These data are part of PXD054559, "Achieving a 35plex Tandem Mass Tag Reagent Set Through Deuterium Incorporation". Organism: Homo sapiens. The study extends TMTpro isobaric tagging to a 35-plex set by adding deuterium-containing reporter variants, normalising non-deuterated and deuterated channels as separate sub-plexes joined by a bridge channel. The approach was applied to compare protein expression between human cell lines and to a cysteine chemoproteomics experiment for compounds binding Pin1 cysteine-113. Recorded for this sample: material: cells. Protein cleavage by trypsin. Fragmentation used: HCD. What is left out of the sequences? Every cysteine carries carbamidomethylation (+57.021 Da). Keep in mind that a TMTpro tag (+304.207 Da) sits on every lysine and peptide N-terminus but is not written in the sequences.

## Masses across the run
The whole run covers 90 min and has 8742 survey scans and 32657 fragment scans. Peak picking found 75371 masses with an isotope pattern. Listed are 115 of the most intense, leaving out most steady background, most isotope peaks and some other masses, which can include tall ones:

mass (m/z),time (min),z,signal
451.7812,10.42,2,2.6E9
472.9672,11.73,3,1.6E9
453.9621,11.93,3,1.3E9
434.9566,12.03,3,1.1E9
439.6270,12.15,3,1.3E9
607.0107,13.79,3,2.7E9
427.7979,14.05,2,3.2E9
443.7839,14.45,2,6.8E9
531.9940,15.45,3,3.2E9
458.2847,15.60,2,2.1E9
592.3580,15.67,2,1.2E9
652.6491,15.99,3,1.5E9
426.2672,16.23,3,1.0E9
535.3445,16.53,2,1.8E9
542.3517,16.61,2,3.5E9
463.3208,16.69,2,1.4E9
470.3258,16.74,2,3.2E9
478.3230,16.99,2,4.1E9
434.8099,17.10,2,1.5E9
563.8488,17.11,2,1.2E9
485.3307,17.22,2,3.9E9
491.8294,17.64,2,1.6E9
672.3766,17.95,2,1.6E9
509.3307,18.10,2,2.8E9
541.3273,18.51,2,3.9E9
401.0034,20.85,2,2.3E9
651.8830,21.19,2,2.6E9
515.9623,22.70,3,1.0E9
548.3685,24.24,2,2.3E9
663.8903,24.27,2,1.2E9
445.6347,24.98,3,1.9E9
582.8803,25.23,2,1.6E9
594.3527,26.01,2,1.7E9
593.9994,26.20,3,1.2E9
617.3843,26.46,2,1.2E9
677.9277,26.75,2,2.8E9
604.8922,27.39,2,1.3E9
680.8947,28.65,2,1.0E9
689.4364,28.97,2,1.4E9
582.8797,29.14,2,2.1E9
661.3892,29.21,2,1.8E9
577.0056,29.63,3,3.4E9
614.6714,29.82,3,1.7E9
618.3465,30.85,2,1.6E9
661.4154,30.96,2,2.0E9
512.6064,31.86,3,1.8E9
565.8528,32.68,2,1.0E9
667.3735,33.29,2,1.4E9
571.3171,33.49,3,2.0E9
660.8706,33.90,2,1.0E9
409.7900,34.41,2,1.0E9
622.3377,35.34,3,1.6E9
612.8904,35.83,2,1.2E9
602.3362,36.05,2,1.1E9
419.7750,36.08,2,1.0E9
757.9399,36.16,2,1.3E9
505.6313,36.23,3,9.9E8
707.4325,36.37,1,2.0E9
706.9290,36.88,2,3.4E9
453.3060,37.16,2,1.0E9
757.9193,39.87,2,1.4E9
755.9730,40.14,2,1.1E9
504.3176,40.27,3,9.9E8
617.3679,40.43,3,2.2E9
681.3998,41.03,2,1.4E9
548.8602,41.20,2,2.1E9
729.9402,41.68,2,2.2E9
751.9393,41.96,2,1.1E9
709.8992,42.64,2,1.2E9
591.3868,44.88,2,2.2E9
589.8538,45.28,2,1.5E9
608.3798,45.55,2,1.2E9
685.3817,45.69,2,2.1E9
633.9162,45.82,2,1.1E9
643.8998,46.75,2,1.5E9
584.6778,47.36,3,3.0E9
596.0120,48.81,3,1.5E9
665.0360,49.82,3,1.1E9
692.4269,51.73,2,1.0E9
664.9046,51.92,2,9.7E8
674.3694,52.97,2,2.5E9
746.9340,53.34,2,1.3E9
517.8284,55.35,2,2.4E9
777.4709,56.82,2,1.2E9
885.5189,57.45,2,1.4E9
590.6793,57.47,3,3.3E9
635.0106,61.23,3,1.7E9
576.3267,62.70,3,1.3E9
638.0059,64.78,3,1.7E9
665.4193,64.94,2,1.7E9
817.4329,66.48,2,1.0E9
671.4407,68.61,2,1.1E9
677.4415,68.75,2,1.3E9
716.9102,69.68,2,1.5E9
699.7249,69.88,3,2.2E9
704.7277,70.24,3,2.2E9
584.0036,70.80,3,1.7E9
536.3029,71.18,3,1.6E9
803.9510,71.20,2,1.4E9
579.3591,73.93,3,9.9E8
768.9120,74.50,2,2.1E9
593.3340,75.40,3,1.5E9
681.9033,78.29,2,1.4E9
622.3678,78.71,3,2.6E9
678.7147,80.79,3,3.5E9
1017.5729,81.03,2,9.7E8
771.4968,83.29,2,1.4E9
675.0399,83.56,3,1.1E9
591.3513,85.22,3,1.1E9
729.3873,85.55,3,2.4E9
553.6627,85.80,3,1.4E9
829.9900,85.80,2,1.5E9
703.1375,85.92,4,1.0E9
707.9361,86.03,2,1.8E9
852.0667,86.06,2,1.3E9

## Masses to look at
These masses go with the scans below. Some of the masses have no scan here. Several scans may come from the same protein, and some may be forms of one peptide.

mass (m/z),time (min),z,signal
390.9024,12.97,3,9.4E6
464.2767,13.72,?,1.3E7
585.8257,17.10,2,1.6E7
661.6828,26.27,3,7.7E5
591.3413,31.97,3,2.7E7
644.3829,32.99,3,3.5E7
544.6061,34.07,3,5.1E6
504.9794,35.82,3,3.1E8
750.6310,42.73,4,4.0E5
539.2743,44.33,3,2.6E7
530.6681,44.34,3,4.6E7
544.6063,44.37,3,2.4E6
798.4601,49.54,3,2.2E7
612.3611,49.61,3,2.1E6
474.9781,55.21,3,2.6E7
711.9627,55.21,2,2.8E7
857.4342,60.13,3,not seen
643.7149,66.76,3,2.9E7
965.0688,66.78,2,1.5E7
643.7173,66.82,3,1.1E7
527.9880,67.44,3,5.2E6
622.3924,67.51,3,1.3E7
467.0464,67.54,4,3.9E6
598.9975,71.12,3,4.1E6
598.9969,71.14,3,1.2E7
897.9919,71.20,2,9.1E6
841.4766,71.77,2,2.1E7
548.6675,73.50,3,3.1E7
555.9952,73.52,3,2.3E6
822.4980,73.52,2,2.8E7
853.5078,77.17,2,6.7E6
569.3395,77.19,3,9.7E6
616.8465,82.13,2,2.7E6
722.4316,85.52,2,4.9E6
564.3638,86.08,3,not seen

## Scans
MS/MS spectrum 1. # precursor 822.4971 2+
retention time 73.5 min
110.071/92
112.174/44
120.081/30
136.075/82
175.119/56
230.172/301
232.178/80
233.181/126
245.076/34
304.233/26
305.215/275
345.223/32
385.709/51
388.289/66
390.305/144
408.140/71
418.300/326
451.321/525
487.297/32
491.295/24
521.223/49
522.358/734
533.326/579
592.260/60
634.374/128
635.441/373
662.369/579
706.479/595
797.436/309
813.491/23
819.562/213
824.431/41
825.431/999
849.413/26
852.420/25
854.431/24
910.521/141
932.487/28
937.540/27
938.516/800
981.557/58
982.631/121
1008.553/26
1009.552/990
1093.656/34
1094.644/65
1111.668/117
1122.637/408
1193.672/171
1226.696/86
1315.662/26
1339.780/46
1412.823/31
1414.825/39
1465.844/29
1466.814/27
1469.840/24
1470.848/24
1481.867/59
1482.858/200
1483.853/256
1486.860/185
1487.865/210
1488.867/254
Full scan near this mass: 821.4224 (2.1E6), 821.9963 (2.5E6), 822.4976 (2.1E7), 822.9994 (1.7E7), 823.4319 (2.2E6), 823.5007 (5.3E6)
Best candidate: LDEYIAIAK, 0.99
From: REST corepressor 1 (RCOR1, Q9UKL0) (or a close relative)
Ions assigned: b4 825.431, b6 1009.552, b5 938.516, y2 522.358, y4 706.479, b2 533.326, b3 662.369, y1 451.321, b7 1122.637, y3 635.441, b1 418.300, a4 797.436, whole tag 305.215, y5 819.562, b8 1193.672, a1 390.305, a5 910.521, a3 634.374, y6 982.631, y7 1111.668, y8 1226.696, imm Y 136.075, int(DEY) 408.140, y7-NH3 1094.644, a6 981.557, int(DEYI) 521.223, y7-H2O 1093.656, int(DE) 245.076, p-H2O(2+) 813.491

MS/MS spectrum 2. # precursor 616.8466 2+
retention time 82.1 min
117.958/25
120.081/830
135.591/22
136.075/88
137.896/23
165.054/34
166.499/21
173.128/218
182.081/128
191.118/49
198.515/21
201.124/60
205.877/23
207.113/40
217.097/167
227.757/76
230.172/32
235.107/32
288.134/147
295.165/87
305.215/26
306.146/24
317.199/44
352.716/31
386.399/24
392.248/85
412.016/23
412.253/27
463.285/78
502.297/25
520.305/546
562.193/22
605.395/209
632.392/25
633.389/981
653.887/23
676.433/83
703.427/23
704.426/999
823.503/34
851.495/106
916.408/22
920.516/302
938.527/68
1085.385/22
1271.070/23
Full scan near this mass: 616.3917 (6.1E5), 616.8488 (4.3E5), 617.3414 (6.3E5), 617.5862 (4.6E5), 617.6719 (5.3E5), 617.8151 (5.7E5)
Best candidate: SAGLAFSLY, 0.99
From: Serpin H1 (SERPINH1, P50454)
Ions assigned: b5 704.426, b4 633.389, imm F 120.081, b3 520.305, b7-H2O 920.516, int(SL-CO) 173.128, a4 605.395, int(FS-H2O) 217.097, int(AFS-H2O) 288.134, y1 182.081, b6 851.495, imm Y 136.075, y2 295.165, b1 392.248, a5 676.433, b2 463.285, b7 938.527, int(SL) 201.124, int(FS-CO) 207.113, a6 823.503, int(FS) 235.107, whole tag 305.215, b3-H2O 502.297, int(AFS) 306.146

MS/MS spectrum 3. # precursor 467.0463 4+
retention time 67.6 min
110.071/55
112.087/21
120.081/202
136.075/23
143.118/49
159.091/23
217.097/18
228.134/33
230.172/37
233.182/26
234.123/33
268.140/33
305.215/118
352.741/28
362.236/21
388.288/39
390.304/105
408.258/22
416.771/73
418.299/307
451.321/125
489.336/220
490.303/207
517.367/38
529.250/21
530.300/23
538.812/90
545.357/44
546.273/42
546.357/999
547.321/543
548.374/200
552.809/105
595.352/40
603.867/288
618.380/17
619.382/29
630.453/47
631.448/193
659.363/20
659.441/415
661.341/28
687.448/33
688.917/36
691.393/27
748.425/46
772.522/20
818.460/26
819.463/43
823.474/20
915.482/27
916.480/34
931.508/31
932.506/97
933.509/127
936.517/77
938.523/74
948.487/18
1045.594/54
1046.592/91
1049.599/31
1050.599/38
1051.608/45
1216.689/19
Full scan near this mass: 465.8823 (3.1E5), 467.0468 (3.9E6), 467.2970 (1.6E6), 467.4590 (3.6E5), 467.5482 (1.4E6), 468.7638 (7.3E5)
Best candidate: LAGIINFQRPK, 0.99
From: 26S proteasome non-ATPase regulatory subunit 12 (PSMD12, O00232)
Ions assigned: b3 546.357, y6(2+) 547.321, b4 659.441, b1 418.299, y7(2+) 603.867, b2 489.336, y5(2+) 490.303, imm F 120.081, y2 548.374, a4 631.448, y1 451.321, whole tag 305.215, a1 390.304, y6-NH3(2+) 538.812, y4(2+) 416.771, y7-NH3(2+) 595.352, y9(2+) 688.917, y3-NH3 687.448, int(IN) 228.134, y3(2+) 352.741, y4-NH3(2+) 408.258, imm R-NH3 112.087, b5 772.522

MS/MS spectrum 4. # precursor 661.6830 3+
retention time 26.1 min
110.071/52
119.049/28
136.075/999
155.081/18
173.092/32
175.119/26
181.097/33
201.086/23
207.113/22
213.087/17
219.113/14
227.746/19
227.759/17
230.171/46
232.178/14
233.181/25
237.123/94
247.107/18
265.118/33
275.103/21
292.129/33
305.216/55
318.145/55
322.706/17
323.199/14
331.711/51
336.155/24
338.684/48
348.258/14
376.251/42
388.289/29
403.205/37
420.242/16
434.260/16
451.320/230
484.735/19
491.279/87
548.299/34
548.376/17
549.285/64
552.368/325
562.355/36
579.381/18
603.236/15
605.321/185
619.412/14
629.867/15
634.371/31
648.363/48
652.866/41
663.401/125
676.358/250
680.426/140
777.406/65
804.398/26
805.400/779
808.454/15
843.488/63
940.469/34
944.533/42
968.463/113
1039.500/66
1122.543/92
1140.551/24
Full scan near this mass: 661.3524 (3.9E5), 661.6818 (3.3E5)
Best candidate: ADGGAEYATYQTK, 0.99
From: Isoform B of Membrane cofactor protein (CD46, P15529-2) (or a close relative)
Ions assigned: imm Y 136.075, b6 805.400, y2 552.368, b5 676.358, y1 451.320, b4 605.321, y3 680.426, y3-NH3 663.401, b7 968.463, int(TY-CO) 237.123, b9-H2O 1122.543, b2 491.279, b8 1039.500, a6 777.406, y4 843.488, whole tag 305.216, int(YAT-H2O) 318.145, y3-H2O(2+) 331.711, a5 648.363, b1 376.251, y5 944.533, a7 940.469, b3 548.299, int(YQ) 292.129, int(TY) 265.118, int(AT) 173.092, y12(2+) 804.398, b9 1140.551, int(YAT) 336.155, int(AE) 201.086, int(TY-H2O) 247.107, int(AT-H2O) 155.081, a1 348.258

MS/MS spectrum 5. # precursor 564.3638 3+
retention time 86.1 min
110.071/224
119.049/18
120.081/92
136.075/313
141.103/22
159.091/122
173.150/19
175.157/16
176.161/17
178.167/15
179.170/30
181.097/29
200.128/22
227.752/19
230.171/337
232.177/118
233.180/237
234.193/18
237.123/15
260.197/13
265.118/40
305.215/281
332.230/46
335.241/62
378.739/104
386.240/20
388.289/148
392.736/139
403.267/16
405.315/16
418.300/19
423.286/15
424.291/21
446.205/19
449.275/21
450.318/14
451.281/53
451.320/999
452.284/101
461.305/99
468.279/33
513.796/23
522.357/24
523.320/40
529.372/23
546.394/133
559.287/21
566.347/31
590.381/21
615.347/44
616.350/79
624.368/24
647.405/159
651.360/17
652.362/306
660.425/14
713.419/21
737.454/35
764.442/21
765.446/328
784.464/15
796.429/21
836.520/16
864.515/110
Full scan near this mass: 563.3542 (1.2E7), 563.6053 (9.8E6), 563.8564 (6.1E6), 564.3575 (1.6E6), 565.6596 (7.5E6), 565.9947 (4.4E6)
Best candidate: none found

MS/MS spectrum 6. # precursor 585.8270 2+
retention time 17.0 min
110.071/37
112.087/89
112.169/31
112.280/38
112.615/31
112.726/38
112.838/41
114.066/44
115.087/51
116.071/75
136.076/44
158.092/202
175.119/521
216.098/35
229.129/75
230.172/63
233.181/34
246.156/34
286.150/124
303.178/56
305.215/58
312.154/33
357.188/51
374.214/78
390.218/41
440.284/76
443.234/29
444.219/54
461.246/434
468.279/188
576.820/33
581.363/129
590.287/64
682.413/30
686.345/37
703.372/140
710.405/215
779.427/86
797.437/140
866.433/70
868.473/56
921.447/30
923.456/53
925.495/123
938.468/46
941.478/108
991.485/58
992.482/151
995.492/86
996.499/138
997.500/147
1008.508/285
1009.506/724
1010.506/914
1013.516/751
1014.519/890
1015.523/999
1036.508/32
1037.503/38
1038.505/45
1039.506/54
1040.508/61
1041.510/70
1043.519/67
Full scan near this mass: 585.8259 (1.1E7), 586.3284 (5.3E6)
Best candidate: YLESAGAR, 0.99
From: Gamma-glutamyl hydrolase (GGH, Q92820)
Ions assigned: y1 175.119, y5 461.246, b3 710.405, y1-NH3 158.092, b1 468.279, b4 797.437, y7 703.372, b2 581.363, y3-NH3 286.150, b6 925.495, imm R-NH3 112.087, b4-H2O 779.427, y4 374.214, a1 440.284, y2-NH3 229.129, y6 590.287, whole tag 305.215, y3 303.178, b5 868.473, y5-NH3 444.219, y4-NH3 357.188, imm Y 136.076, y7-NH3 686.345, int(SAG) 216.098, y2 246.156, p-H2O(2+) 576.820, a3 682.413, y5-H2O 443.234

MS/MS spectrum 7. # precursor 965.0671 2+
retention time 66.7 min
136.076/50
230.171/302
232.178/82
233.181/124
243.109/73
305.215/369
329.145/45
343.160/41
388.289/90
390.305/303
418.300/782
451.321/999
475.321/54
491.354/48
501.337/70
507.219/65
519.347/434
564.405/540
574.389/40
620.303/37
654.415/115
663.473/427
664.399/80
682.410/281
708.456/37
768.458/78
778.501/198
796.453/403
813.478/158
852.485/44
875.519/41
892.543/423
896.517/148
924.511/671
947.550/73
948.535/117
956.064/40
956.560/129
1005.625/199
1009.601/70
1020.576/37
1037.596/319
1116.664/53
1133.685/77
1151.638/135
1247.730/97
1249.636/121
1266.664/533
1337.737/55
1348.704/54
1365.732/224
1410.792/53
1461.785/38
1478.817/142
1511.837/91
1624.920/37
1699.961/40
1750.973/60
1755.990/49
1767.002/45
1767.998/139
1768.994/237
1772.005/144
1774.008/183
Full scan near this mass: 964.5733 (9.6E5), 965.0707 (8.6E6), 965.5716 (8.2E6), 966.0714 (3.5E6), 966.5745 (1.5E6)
Best candidate: LTYNQINDVIK, 0.99
From: SKA complex subunit 1 (SKA1, Q96BD8)
Ions assigned: y1 451.321, b1 418.300, b5 924.511, y2 564.405, b8 1266.664, b2 519.347, y3 663.473, y5 892.543, b4 796.453, whole tag 305.215, b6 1037.596, a1 390.305, b3 682.410, b9 1365.732, y6 1005.625, y4 778.501, a5 896.517, b10 1478.817, b7 1151.638, p-NH3(2+) 956.560, b8-NH3 1249.636, a3 654.415, y8 1247.730, y10 1511.837, b3-H2O 664.399, a4 768.458, y7 1133.685, int(NQ) 243.109, b2-H2O 501.337, a6 1009.601, int(TYNQ) 507.219, a9 1337.737, b9-NH3 1348.704, y9 1410.792, y7-NH3 1116.664, imm Y 136.076, a2 491.354, int(NDV) 329.145, int(IND) 343.160, y5-NH3 875.519, p-H2O(2+) 956.064, b10-NH3 1461.785, b6-NH3 1020.576

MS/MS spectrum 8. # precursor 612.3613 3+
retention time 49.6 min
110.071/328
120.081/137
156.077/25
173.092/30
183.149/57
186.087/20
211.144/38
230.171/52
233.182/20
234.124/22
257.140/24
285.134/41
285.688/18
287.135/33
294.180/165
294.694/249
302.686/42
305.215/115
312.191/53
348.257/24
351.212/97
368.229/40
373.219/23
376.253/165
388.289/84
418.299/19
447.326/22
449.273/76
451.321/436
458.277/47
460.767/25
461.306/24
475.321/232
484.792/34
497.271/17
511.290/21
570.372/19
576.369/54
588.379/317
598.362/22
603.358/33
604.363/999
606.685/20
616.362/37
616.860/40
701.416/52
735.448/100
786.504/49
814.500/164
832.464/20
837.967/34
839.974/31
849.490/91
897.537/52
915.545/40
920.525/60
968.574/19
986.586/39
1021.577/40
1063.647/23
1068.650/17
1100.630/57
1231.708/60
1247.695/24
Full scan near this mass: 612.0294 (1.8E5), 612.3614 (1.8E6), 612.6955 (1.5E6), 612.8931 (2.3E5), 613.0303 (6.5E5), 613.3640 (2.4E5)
Best candidate: AVEPLTANFHK, 0.99
From: Gamma-glutamyl hydrolase (GGH, Q92820)
Ions assigned: b3 604.363, y1 451.321, imm H 110.071, y2 588.379, y2(2+) 294.694, b2 475.321, int(PLT-H2O) 294.180, b1 376.253, b5 814.500, imm F 120.081, whole tag 305.215, y3 735.448, y4 849.490, y8 1231.708, y5 920.525, int(PL-CO) 183.149, b8 1100.630, a3 576.369, int(PLT) 312.191, b4 701.416, b6-H2O 897.537, a5 786.504, int(FH) 285.134, y3(2+) 368.229, b6 915.545, y6 1021.577, y8(2+) M+1 616.860, b7 986.586, int(PL) 211.144, y8(2+) 616.362, int(TAN) 287.135, int(TA) 173.092, y5(2+) 460.767, a1 348.257, b9 1247.695, int(FH-CO) 257.140, a2 447.326, y6(2+) 511.290, y4-NH3 832.464, p-NH3(3+) 606.685, int(AN) 186.087, y2-H2O 570.372, b7-H2O 968.574, int(PLTAN) 497.271

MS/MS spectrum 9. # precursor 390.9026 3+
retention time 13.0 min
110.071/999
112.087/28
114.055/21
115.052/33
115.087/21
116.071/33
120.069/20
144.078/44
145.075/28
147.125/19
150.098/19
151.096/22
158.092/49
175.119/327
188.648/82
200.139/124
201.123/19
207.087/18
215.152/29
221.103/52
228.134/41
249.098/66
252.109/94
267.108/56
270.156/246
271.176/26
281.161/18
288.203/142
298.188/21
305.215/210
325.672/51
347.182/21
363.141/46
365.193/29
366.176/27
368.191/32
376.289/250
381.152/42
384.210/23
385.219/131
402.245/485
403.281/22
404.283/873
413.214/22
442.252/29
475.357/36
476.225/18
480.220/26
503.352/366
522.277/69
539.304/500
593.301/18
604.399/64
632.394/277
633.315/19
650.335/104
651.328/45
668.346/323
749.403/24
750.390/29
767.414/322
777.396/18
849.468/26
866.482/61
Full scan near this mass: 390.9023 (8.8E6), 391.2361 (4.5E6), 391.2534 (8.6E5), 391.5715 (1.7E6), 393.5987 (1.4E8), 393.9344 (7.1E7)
Best candidate: VVEHNIR, 0.99
From: 26S proteasome non-ATPase regulatory subunit 12 (PSMD12, O00232)
Ions assigned: imm H 110.071, b1 404.283, y4 539.304, y3 402.245, b2 503.352, y1 175.119, y5 668.346, y6 767.414, b3 632.394, a1 376.289, y4(2+) 270.156, whole tag 305.215, y2 288.203, y3-NH3 385.219, int(NI-CO) 200.139, y5-H2O 650.335, int(HN) 252.109, y4-NH3 522.277, int(EH-H2O) 249.098, a3 604.399, int(EH) 267.108, y5-H2O(2+) 325.672, y1-NH3 158.092, int(EHN-H2O) 363.141, int(EHN) 381.152, int(NI) 228.134, a2 475.357, b5(2+) 442.252, y6-NH3 750.390, int(HNI) 365.193, imm R-NH3 112.087, int(VEH) 366.176, y2-NH3 271.176, int(VEHN) 480.220, y6-H2O 749.403, y6(2+) 384.210

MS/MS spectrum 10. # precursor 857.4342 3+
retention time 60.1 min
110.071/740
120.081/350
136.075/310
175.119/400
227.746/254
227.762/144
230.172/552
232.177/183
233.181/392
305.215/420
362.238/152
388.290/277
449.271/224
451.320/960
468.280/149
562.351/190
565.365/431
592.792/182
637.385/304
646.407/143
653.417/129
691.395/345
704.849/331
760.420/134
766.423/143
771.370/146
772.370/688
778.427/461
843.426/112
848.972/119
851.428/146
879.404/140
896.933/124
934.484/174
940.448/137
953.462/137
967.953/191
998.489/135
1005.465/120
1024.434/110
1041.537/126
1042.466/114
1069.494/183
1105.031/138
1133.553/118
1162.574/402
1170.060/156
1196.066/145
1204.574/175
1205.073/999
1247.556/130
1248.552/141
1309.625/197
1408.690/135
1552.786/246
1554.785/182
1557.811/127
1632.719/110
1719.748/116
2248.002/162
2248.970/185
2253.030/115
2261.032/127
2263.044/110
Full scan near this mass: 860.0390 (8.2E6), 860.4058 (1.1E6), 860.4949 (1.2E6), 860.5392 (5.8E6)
Best candidate: GSLESPATDVFGSTEEGEK and a sodium ion in place of a proton (+21.982 Da), position not fixed by the fragments, 0.90
From: 26S proteasome non-ATPase regulatory subunit 12 (PSMD12, O00232)
Ions assigned: y1 451.320, b5 778.427, whole tag 305.215, imm F 120.081, b4 691.395, y10(2+) 704.849, y3 637.385, b13 1552.786, b2 449.271, y9 1309.625, b3 562.351, b1 362.238, p-H2O(3+) 851.428, y4 766.423, y18(2+) 1105.031, y15(2+) 940.448, y10 1408.690, b5-H2O 760.420, y14(2+) 896.933

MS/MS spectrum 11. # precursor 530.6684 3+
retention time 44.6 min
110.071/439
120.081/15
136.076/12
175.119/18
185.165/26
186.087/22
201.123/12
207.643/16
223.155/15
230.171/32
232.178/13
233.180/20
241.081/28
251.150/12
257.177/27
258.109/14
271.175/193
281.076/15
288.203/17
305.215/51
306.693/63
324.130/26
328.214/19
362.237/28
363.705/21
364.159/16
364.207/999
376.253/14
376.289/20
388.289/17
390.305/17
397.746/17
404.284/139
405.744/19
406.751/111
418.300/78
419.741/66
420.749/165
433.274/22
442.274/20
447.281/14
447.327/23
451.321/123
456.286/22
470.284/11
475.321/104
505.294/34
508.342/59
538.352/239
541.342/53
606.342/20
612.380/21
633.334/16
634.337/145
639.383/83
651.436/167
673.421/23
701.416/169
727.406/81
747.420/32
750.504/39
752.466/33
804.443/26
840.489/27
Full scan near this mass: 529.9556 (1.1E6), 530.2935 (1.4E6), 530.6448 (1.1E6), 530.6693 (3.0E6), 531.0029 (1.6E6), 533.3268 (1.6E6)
Best candidate: VHADLVISK, 0.99
From: AT-rich interactive domain-containing protein 4B (ARID4B, Q4LE39)
Ions assigned: b4(2+) 364.207, imm H 110.071, y2 538.352, b2(2+) 271.175, y3 651.436, b5(2+) 420.749, b1 404.284, y1 451.321, b4 727.406, b3(2+) 306.693, b2 541.342, whole tag 305.215, y4 750.504, b5 840.489, int(HAD) 324.130, b3 612.380, a1 376.289, int(IS) 201.123, b6(2+) 470.284

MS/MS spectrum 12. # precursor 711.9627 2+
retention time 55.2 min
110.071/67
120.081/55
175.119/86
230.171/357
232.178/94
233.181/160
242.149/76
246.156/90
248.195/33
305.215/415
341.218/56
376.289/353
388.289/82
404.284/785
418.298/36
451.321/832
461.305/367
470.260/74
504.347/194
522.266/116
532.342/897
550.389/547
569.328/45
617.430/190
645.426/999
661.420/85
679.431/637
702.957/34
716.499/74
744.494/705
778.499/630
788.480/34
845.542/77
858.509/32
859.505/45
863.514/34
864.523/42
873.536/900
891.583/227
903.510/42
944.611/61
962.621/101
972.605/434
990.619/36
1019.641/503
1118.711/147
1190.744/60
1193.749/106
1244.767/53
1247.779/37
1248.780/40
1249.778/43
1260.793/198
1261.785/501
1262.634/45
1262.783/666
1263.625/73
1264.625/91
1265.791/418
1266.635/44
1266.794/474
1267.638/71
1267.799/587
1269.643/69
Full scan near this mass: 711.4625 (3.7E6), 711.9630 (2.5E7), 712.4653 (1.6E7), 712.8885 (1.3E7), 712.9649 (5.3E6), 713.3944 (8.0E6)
Best candidate: VGAIVEVK, 0.99
From: AT-rich interactive domain-containing protein 4B (ARID4B, Q4LE39)
Ions assigned: b4 645.426, b6 873.536, b3 532.342, y1 451.321, b1 404.284, b5 744.494, y3 679.431, y4 778.499, y2 550.389, y7 1019.641, b7 972.605, whole tag 305.215, b2 461.305, a1 376.289, y5 891.583, a3 504.347, a4 617.430, y6 962.621, y3-H2O 661.420, a6 845.542, int(GAI) 242.149, a5 716.499, y6-H2O 944.611, int(GAIV) 341.218, p-H2O(2+) 702.957

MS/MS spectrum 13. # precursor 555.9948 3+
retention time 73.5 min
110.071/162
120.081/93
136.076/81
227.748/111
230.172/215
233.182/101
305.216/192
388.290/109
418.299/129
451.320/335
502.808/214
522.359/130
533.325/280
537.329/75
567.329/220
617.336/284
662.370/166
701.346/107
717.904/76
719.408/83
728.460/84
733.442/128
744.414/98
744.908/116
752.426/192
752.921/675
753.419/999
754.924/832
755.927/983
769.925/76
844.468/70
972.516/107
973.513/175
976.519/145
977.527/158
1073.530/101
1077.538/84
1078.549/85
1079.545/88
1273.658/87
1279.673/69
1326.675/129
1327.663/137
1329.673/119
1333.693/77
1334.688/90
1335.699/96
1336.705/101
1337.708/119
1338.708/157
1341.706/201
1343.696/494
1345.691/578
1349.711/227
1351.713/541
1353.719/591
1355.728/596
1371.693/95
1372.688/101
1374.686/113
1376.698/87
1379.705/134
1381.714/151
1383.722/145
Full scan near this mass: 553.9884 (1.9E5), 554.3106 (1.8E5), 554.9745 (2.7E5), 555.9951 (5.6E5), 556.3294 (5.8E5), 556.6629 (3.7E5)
Best candidate: not identified

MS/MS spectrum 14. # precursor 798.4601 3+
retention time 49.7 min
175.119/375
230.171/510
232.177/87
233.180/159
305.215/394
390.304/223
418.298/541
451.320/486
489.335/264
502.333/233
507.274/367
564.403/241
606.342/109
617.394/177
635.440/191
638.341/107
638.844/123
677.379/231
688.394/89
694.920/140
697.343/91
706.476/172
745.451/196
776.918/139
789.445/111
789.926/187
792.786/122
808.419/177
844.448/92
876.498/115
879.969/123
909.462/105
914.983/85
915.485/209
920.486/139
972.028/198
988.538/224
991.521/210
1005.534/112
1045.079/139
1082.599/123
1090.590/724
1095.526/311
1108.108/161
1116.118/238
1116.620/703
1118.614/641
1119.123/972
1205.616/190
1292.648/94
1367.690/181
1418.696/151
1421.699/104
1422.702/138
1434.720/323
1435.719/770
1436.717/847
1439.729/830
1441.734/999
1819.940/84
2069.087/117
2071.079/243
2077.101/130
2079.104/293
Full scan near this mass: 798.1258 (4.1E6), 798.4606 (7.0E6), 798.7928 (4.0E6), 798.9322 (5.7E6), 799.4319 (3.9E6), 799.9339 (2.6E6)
Best candidate: LAQQMEN[+0.9840]RPSVQAALK, 0.35; or LAQQMENRPSVQ[+0.9840]AALK, 0.35; or LAQQMENRPSVQAALK isolated at M+1, 0.15
From: Chromatin target of PRMT1 protein (CHTOP, Q9Y3Y2), if the peptide is right
Ions assigned (best match): b1 418.298, y1 451.320, whole tag 305.215, b2 489.335, y2 564.403, y15(2+) 988.538, a1 390.304, b14(2+) 915.485, b15(2+) 972.028, b4 745.451, y3 635.440, b3 617.394, y4 706.476, y10(2+) 694.920, b8(2+) 638.844, b13(2+) 879.969, p-NH3(3+) 792.786, b5 876.498, b6 1005.534, b12(2+) 844.448

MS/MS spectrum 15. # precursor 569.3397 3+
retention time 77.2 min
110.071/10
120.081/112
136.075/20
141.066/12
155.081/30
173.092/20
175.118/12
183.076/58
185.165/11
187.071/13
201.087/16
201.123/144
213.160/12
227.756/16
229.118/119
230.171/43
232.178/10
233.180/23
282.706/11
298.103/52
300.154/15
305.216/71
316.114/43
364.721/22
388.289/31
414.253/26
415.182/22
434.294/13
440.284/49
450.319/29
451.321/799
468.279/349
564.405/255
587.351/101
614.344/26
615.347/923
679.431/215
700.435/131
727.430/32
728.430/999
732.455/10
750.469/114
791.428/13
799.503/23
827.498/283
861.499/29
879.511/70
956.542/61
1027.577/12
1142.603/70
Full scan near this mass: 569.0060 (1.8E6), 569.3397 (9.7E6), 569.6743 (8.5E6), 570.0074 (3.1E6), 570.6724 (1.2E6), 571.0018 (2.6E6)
Best candidate: YFIVEADIK, 0.99
From: SKA complex subunit 1 (SKA1, Q96BD8)
Ions assigned: b3 728.430, b2 615.347, y1 451.321, b1 468.279, b4 827.498, y2 564.405, y3 679.431, int(VE-CO) 201.123, a3 700.435, int(VE) 229.118, y4 750.469, imm F 120.081, a2 587.351, whole tag 305.216, y5 879.511, b7 1142.603, b5 956.542, int(EA-H2O) 183.076, int(EAD-H2O) 298.103, a1 440.284, int(EAD) 316.114, y5-H2O 861.499, a4 799.503, int(VEAD) 415.182, int(EA-CO) 173.092, imm Y 136.075, int(EA) 201.087, int(VEA) 300.154, int(AD) 187.071, y1-NH3 434.294, int(IV) 213.160, b6 1027.577, int(IV-CO) 185.165, y2(2+) 282.706, y4-H2O 732.455

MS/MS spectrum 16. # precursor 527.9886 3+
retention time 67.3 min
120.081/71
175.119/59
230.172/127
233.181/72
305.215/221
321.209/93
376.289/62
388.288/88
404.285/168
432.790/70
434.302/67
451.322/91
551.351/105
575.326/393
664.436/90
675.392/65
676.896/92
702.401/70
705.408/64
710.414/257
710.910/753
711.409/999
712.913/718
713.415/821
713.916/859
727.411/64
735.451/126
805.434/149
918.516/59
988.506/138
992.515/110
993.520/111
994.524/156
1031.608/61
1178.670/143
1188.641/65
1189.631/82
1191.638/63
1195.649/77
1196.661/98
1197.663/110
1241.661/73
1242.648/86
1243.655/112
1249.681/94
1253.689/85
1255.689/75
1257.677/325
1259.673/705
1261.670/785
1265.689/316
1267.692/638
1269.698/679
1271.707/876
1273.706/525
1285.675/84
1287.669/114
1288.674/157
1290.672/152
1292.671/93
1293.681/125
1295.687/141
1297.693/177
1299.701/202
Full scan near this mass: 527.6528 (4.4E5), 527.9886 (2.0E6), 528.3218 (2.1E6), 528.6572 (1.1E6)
Best candidate: no peptide assigned

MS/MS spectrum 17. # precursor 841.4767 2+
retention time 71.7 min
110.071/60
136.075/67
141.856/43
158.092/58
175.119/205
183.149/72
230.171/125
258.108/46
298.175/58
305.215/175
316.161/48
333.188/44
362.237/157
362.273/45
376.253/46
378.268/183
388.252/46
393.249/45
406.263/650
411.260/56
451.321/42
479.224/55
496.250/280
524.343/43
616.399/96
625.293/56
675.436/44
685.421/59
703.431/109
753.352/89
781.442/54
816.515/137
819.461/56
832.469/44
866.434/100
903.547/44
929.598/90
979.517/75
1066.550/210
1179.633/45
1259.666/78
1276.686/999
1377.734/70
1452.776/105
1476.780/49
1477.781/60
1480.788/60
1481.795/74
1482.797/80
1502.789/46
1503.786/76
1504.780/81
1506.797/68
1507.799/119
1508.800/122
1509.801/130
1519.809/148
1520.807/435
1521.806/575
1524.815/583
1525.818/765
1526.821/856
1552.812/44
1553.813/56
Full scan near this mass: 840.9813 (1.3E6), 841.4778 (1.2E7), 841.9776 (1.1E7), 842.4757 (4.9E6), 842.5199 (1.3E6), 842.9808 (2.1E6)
Best candidate: TPISLLQEYGTR, 0.99
From: RISC-loading complex subunit TARBP2 (TARBP2, Q15633)
Ions assigned: y11 1276.686, b1 406.263, y4 496.250, y9 1066.550, y1 175.119, a1 378.268, whole tag 305.215, b5 816.515, b4 703.431, y7 866.434, b3 616.399, b6 929.598, y6 753.352, y11-NH3 1259.666, y8 979.517, imm Y 136.075, b4-H2O 685.421, y1-NH3 158.092, int(PIS) 298.175, int(PISL) 411.260, y5 625.293, y4-NH3 479.224, y3-NH3 316.161, y10 1179.633, a4 675.436, y3 333.188, p-H2O(2+) 832.469, int(PISLL) 524.343

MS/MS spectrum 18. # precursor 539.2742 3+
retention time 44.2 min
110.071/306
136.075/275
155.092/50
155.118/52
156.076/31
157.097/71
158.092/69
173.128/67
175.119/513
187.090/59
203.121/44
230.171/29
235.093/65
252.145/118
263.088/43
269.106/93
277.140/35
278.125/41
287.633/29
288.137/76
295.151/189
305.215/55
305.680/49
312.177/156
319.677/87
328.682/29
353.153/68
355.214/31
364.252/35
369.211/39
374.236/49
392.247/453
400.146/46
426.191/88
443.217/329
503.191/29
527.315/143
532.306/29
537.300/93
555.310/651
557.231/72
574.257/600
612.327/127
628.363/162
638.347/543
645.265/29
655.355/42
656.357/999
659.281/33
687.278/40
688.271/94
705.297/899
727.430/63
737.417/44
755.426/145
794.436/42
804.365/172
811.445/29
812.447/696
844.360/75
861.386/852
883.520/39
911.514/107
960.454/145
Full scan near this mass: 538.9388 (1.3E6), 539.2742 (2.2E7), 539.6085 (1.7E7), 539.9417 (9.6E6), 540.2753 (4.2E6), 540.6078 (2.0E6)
Best candidate: SYTVGVMMMHR, 0.99
From: Serpin H1 (SERPINH1, P50454)
Ions assigned: b3 656.357, y5 705.297, y7 861.386, b5 812.447, b2 555.310, y4 574.257, b3-H2O 638.347, y1 175.119, b1 392.247, y3 443.217, imm H 110.071, imm Y 136.075, y2-NH3 295.151, y6 804.365, a3 628.363, y2 312.177, y8 960.454, b4 755.426, a2 527.315, b6 911.514, y5-NH3 688.271, b2-H2O 537.300, int(MH) 269.106, y3-NH3 426.191, int(GVM) 288.137, y7-NH3 844.360, y4-NH3 557.231, int(VG) 157.097, y1-NH3 158.092, y5(2+) 353.153, int(MM-CO) 235.093, a4 727.430, whole tag 305.215, int(MMH) 400.146, b4-H2O 737.417, int(MM) 263.088, b5-H2O 794.436, a6 883.520, a1 364.252, y4(2+) 287.633

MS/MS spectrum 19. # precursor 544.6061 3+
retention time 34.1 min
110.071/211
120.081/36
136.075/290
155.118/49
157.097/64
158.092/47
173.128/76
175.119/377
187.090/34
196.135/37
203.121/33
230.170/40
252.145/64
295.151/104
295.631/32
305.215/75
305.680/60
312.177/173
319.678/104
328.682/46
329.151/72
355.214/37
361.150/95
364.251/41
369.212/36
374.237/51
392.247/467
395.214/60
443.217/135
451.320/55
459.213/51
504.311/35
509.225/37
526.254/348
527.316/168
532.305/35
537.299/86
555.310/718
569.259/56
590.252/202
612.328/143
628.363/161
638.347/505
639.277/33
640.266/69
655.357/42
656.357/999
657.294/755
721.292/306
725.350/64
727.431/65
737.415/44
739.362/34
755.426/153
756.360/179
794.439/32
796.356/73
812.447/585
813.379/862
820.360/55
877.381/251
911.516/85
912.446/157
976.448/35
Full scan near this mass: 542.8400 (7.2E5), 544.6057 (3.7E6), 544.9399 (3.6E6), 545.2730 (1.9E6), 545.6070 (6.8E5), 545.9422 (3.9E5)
Relative to scan 18, the neutral mass is about 16.00 Da heavier. Shared peaks include that scan's b2, b3, b4, b5, b6, y1, y2 and y3. Moved by the same mass, divided by the ion's charge: scan 18's y4 to 590.252, y4(2+) to 295.631, y5 to 721.292, y5(2+) to 361.150, y6 to 820.360.
Best candidate: SYTVGVMM[+15.9949]MHR, 0.75; or SYTVGVMMM[+15.9949]HR, 0.25
The doubt is over which residue is modified.
From: Serpin H1 (SERPINH1, P50454)
Ions assigned (best match): b3 656.357, y7-CH4SO 813.379, y5-CH4SO 657.294, b2 555.310, b5 812.447, b3-H2O 638.347, b1 392.247, y1 175.119, y4-CH4SO 526.254, y5 721.292, imm Y 136.075, y7 877.381, imm H 110.071, y4 590.252, y6-CH4SO 756.360, y2 312.177, a2 527.316, a3 628.363, b4 755.426, y3 443.217, y2-NH3 295.151, y5(2+) 361.150, b2-H2O 537.299, b6 911.516, whole tag 305.215, y5-CH4SO(2+) 329.151, a4 727.431, int(VG) 157.097, y6 820.360, y1-NH3 158.092, b4-H2O 737.415, a1 364.251, y8 976.448, y4(2+) 295.631, b5-H2O 794.439

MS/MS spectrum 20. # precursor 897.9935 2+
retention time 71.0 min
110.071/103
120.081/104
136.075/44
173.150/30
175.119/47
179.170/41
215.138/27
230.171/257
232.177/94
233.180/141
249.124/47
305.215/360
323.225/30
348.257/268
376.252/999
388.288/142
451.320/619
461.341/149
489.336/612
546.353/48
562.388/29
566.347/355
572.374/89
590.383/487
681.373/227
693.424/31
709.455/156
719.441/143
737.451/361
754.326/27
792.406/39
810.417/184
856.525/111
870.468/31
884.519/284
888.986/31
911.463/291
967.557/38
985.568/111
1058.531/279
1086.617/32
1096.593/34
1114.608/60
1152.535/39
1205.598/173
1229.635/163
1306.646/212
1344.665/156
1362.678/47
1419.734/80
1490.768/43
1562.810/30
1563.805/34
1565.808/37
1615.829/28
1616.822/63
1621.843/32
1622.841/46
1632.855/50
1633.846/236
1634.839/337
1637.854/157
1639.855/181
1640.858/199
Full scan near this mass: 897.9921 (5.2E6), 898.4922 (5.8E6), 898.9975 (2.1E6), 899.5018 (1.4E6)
Best candidate: AITFFTEDDK, 0.99
From: Probable ATP-dependent RNA helicase DDX52 (DDX52, Q9Y2R4)
Ions assigned: b1 376.252, y1 451.320, b2 489.336, b3 590.383, b4 737.451, whole tag 305.215, y2 566.347, y5 911.463, b5 884.519, y6 1058.531, a1 348.257, y3 681.373, y8 1306.646, y4 810.417, y7 1205.598, b8 1229.635, a4 709.455, b9 1344.665, a2 461.341, b4-H2O 719.441, b6 985.568, a5 856.525, imm F 120.081, b3-H2O 572.374, y9 1419.734, b7 1114.608, int(TF) 249.124, y4-H2O 792.406, b6-H2O 967.557, b7-H2O 1096.593, a7 1086.617, p-H2O(2+) 888.986, a3 562.388, int(IT) 215.138

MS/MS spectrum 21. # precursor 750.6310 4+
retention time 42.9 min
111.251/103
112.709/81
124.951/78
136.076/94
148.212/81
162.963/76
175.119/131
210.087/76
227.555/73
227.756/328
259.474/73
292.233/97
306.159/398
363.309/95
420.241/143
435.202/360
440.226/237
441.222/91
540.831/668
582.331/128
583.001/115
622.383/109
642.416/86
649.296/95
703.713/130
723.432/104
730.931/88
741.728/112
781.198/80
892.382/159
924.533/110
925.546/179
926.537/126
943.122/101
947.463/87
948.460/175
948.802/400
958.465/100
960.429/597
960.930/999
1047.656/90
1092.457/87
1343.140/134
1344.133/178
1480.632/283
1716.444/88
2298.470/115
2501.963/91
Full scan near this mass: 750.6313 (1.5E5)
Best candidate: DIKDPARDPQYAENEVDEMR, 0.99
From: Cytoplasmic dynein 2 light intermediate chain 1 (DYNC2LI1, Q8TCX1)
Ions assigned: y16(2+) M+1 960.930, b4(2+) 540.831, y16(2+) 960.429, y2 306.159, y3 435.202, y12 1480.632, int(DPAR) 440.226, y7 892.382, b1 420.241, y1 175.119, b10(3+) 582.331, y5 649.296, imm Y 136.076, y9 1092.457

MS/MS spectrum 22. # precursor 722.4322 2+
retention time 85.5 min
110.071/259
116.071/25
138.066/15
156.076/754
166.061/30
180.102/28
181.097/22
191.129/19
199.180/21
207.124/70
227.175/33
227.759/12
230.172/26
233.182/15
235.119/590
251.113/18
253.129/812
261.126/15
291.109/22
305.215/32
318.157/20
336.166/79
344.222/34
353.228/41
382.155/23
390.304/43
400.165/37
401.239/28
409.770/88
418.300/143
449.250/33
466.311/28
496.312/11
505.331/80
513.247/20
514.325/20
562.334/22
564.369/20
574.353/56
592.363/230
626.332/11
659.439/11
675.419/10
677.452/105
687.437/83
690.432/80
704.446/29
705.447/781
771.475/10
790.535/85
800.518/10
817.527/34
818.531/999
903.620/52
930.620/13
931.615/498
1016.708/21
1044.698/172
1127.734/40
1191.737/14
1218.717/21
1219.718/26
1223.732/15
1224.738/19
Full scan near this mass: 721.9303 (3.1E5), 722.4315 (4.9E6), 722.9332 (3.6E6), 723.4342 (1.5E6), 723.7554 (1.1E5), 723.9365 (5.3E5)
Best candidate: LSSLIILM[+15.9949]PH, 0.99
From: Serpin H1 (SERPINH1, P50454)
Ions assigned: b5 818.531, y2 253.129, b4 705.447, y1 156.076, y2-H2O 235.119, b6 931.615, imm H 110.071, b3 592.363, b7 1044.698, b1 418.300, a4 677.452, a5 790.535, b4-H2O 687.437, b2 505.331, p-CH4SO(2+) 690.432, y3-CH4SO 336.166, b3-H2O 574.353, a6 903.620, a1 390.304, b8-CH4SO 1127.734, y3 400.165, y4-CH4SO 449.250, int(LI) 227.175, whole tag 305.215, int(SSLI) 401.239, y3-H2O 382.155, y5-CH4SO 562.334, int(LI-CO) 199.180, a7 1016.708, y4 513.247, a3 564.369, int(LM[+15.9949]) 261.126, y1-H2O 138.066, b8 1191.737, y5 626.332, b5-H2O 800.518, y6-CH4SO 675.419

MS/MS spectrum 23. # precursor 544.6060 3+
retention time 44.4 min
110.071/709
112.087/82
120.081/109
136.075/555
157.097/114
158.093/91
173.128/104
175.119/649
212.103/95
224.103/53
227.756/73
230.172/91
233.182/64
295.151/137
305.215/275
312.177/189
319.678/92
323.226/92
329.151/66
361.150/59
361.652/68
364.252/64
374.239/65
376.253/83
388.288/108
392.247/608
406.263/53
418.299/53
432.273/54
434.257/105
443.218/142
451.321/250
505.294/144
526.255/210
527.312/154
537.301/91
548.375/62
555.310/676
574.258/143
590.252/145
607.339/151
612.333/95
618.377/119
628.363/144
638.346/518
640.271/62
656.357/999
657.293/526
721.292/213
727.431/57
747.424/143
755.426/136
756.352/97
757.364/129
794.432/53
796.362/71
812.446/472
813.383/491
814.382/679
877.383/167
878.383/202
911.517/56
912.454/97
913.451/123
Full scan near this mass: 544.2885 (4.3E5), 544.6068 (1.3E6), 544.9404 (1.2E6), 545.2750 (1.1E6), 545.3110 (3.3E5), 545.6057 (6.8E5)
Relative to scan 18, this peptide measures about 16.00 Da heavier. The peaks in common include that scan's b3, b4, b5, b6, y1, y2, y3 and y4. Shifted by that mass, divided by the ion's charge: scan 18's y5 to 721.292, y5(2+) to 361.150, y7 to 877.383.
Best candidate: SYTVGVM[+15.9949]MMHR, 0.55; or SYTVGVMM[+15.9949]MHR, 0.40
The doubt is over which residue is modified.
From: Serpin H1 (SERPINH1, P50454)
Ions assigned (best match): b3 656.357, imm H 110.071, b2 555.310, y1 175.119, b1 392.247, imm Y 136.075, y5-CH4SO 657.293, b3-H2O 638.346, y7-CH4SO 813.383, b5 812.446, whole tag 305.215, y5 721.292, y2 312.177, y7 877.383, a2 527.312, a3 628.363, y4 574.258, y3 443.218, y2-NH3 295.151, b4 755.426, int(VG) 157.097, y8-CH4SO 912.454, b2-H2O 537.301, y1-NH3 158.093, imm R-NH3 112.087, y5-CH4SO(2+) 329.151, a1 364.252, y5(2+) 361.150, a4 727.431, b6 911.517, b5-H2O 794.432

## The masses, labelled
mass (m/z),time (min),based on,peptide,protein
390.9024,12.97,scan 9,VVEHNIR,PSMD12
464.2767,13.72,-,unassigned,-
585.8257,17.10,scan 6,YLESAGAR,GGH
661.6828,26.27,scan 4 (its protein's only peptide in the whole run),ADGGAEYATYQTK,CD46 (or a close relative) (rests on one peptide)
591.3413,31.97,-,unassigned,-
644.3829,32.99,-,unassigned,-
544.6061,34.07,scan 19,SYTVGVMM[+15.9949]MHR (site uncertain),SERPINH1
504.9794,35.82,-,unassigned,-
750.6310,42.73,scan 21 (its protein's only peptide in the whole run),DIKDPARDPQYAENEVDEMR,DYNC2LI1 (rests on one peptide)
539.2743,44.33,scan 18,SYTVGVMMMHR,SERPINH1
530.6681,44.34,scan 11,VHADLVISK,ARID4B
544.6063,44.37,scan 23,SYTVGVM[+15.9949]MMHR (site uncertain),SERPINH1
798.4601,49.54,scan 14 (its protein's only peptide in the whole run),LAQQMEN[+0.9840]RPSVQAALK (only a guess),"CHTOP, if the peptide is right (rests on one peptide)"
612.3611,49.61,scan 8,AVEPLTANFHK,GGH
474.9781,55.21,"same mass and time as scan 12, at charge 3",VGAIVEVK,ARID4B
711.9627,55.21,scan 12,VGAIVEVK,ARID4B
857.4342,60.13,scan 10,GSLESPATDVFGSTEEGEK with a sodium ion in place of a proton (+21.982 Da); the site is not settled,PSMD12
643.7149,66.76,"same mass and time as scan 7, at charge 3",LTYNQINDVIK,SKA1
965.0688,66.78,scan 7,LTYNQINDVIK,SKA1
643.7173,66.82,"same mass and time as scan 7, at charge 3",LTYNQINDVIK,SKA1
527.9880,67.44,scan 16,unassigned,-
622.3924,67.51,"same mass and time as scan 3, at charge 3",LAGIINFQRPK,PSMD12
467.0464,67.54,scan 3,LAGIINFQRPK,PSMD12
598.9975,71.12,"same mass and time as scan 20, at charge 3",AITFFTEDDK,DDX52
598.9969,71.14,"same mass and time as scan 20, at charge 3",AITFFTEDDK,DDX52
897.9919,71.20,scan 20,AITFFTEDDK,DDX52
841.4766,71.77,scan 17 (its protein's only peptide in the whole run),TPISLLQEYGTR,TARBP2 (rests on one peptide)
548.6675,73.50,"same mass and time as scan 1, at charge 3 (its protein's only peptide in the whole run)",LDEYIAIAK,RCOR1 (or a close relative) (rests on one peptide)
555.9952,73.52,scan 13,unassigned,-
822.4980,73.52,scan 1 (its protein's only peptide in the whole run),LDEYIAIAK,RCOR1 (or a close relative) (rests on one peptide)
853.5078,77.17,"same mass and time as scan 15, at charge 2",YFIVEADIK,SKA1
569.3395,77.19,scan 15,YFIVEADIK,SKA1
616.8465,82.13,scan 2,SAGLAFSLY,SERPINH1
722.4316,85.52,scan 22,LSSLIILM[+15.9949]PH,SERPINH1
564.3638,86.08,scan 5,unassigned,-

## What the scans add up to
- Scans 2, 18, 19, 22 and 23: 3 peptides of Serpin H1 (SERPINH1, P50454). These scans cover residues 47-55, 229-239 and 264-273 of its 418 residues.
- Scans 3, 9 and 10: 3 peptides of 26S proteasome non-ATPase regulatory subunit 12 (PSMD12, O00232). These scans cover residues 331-349, 358-364 and 409-419 of its 456 residues.
- Scans 6 and 8: 2 peptides of Gamma-glutamyl hydrolase (GGH, Q92820). These scans cover residues 63-70 and 186-196 of its 318 residues.
- Scans 7 and 15: 2 peptides of SKA complex subunit 1 (SKA1, Q96BD8). These scans cover residues 156-166 and 209-217 of its 255 residues.
- Scans 11 and 12: 2 peptides of AT-rich interactive domain-containing protein 4B (ARID4B, Q4LE39). These scans cover residues 62-69 and 765-773 of its 1312 residues.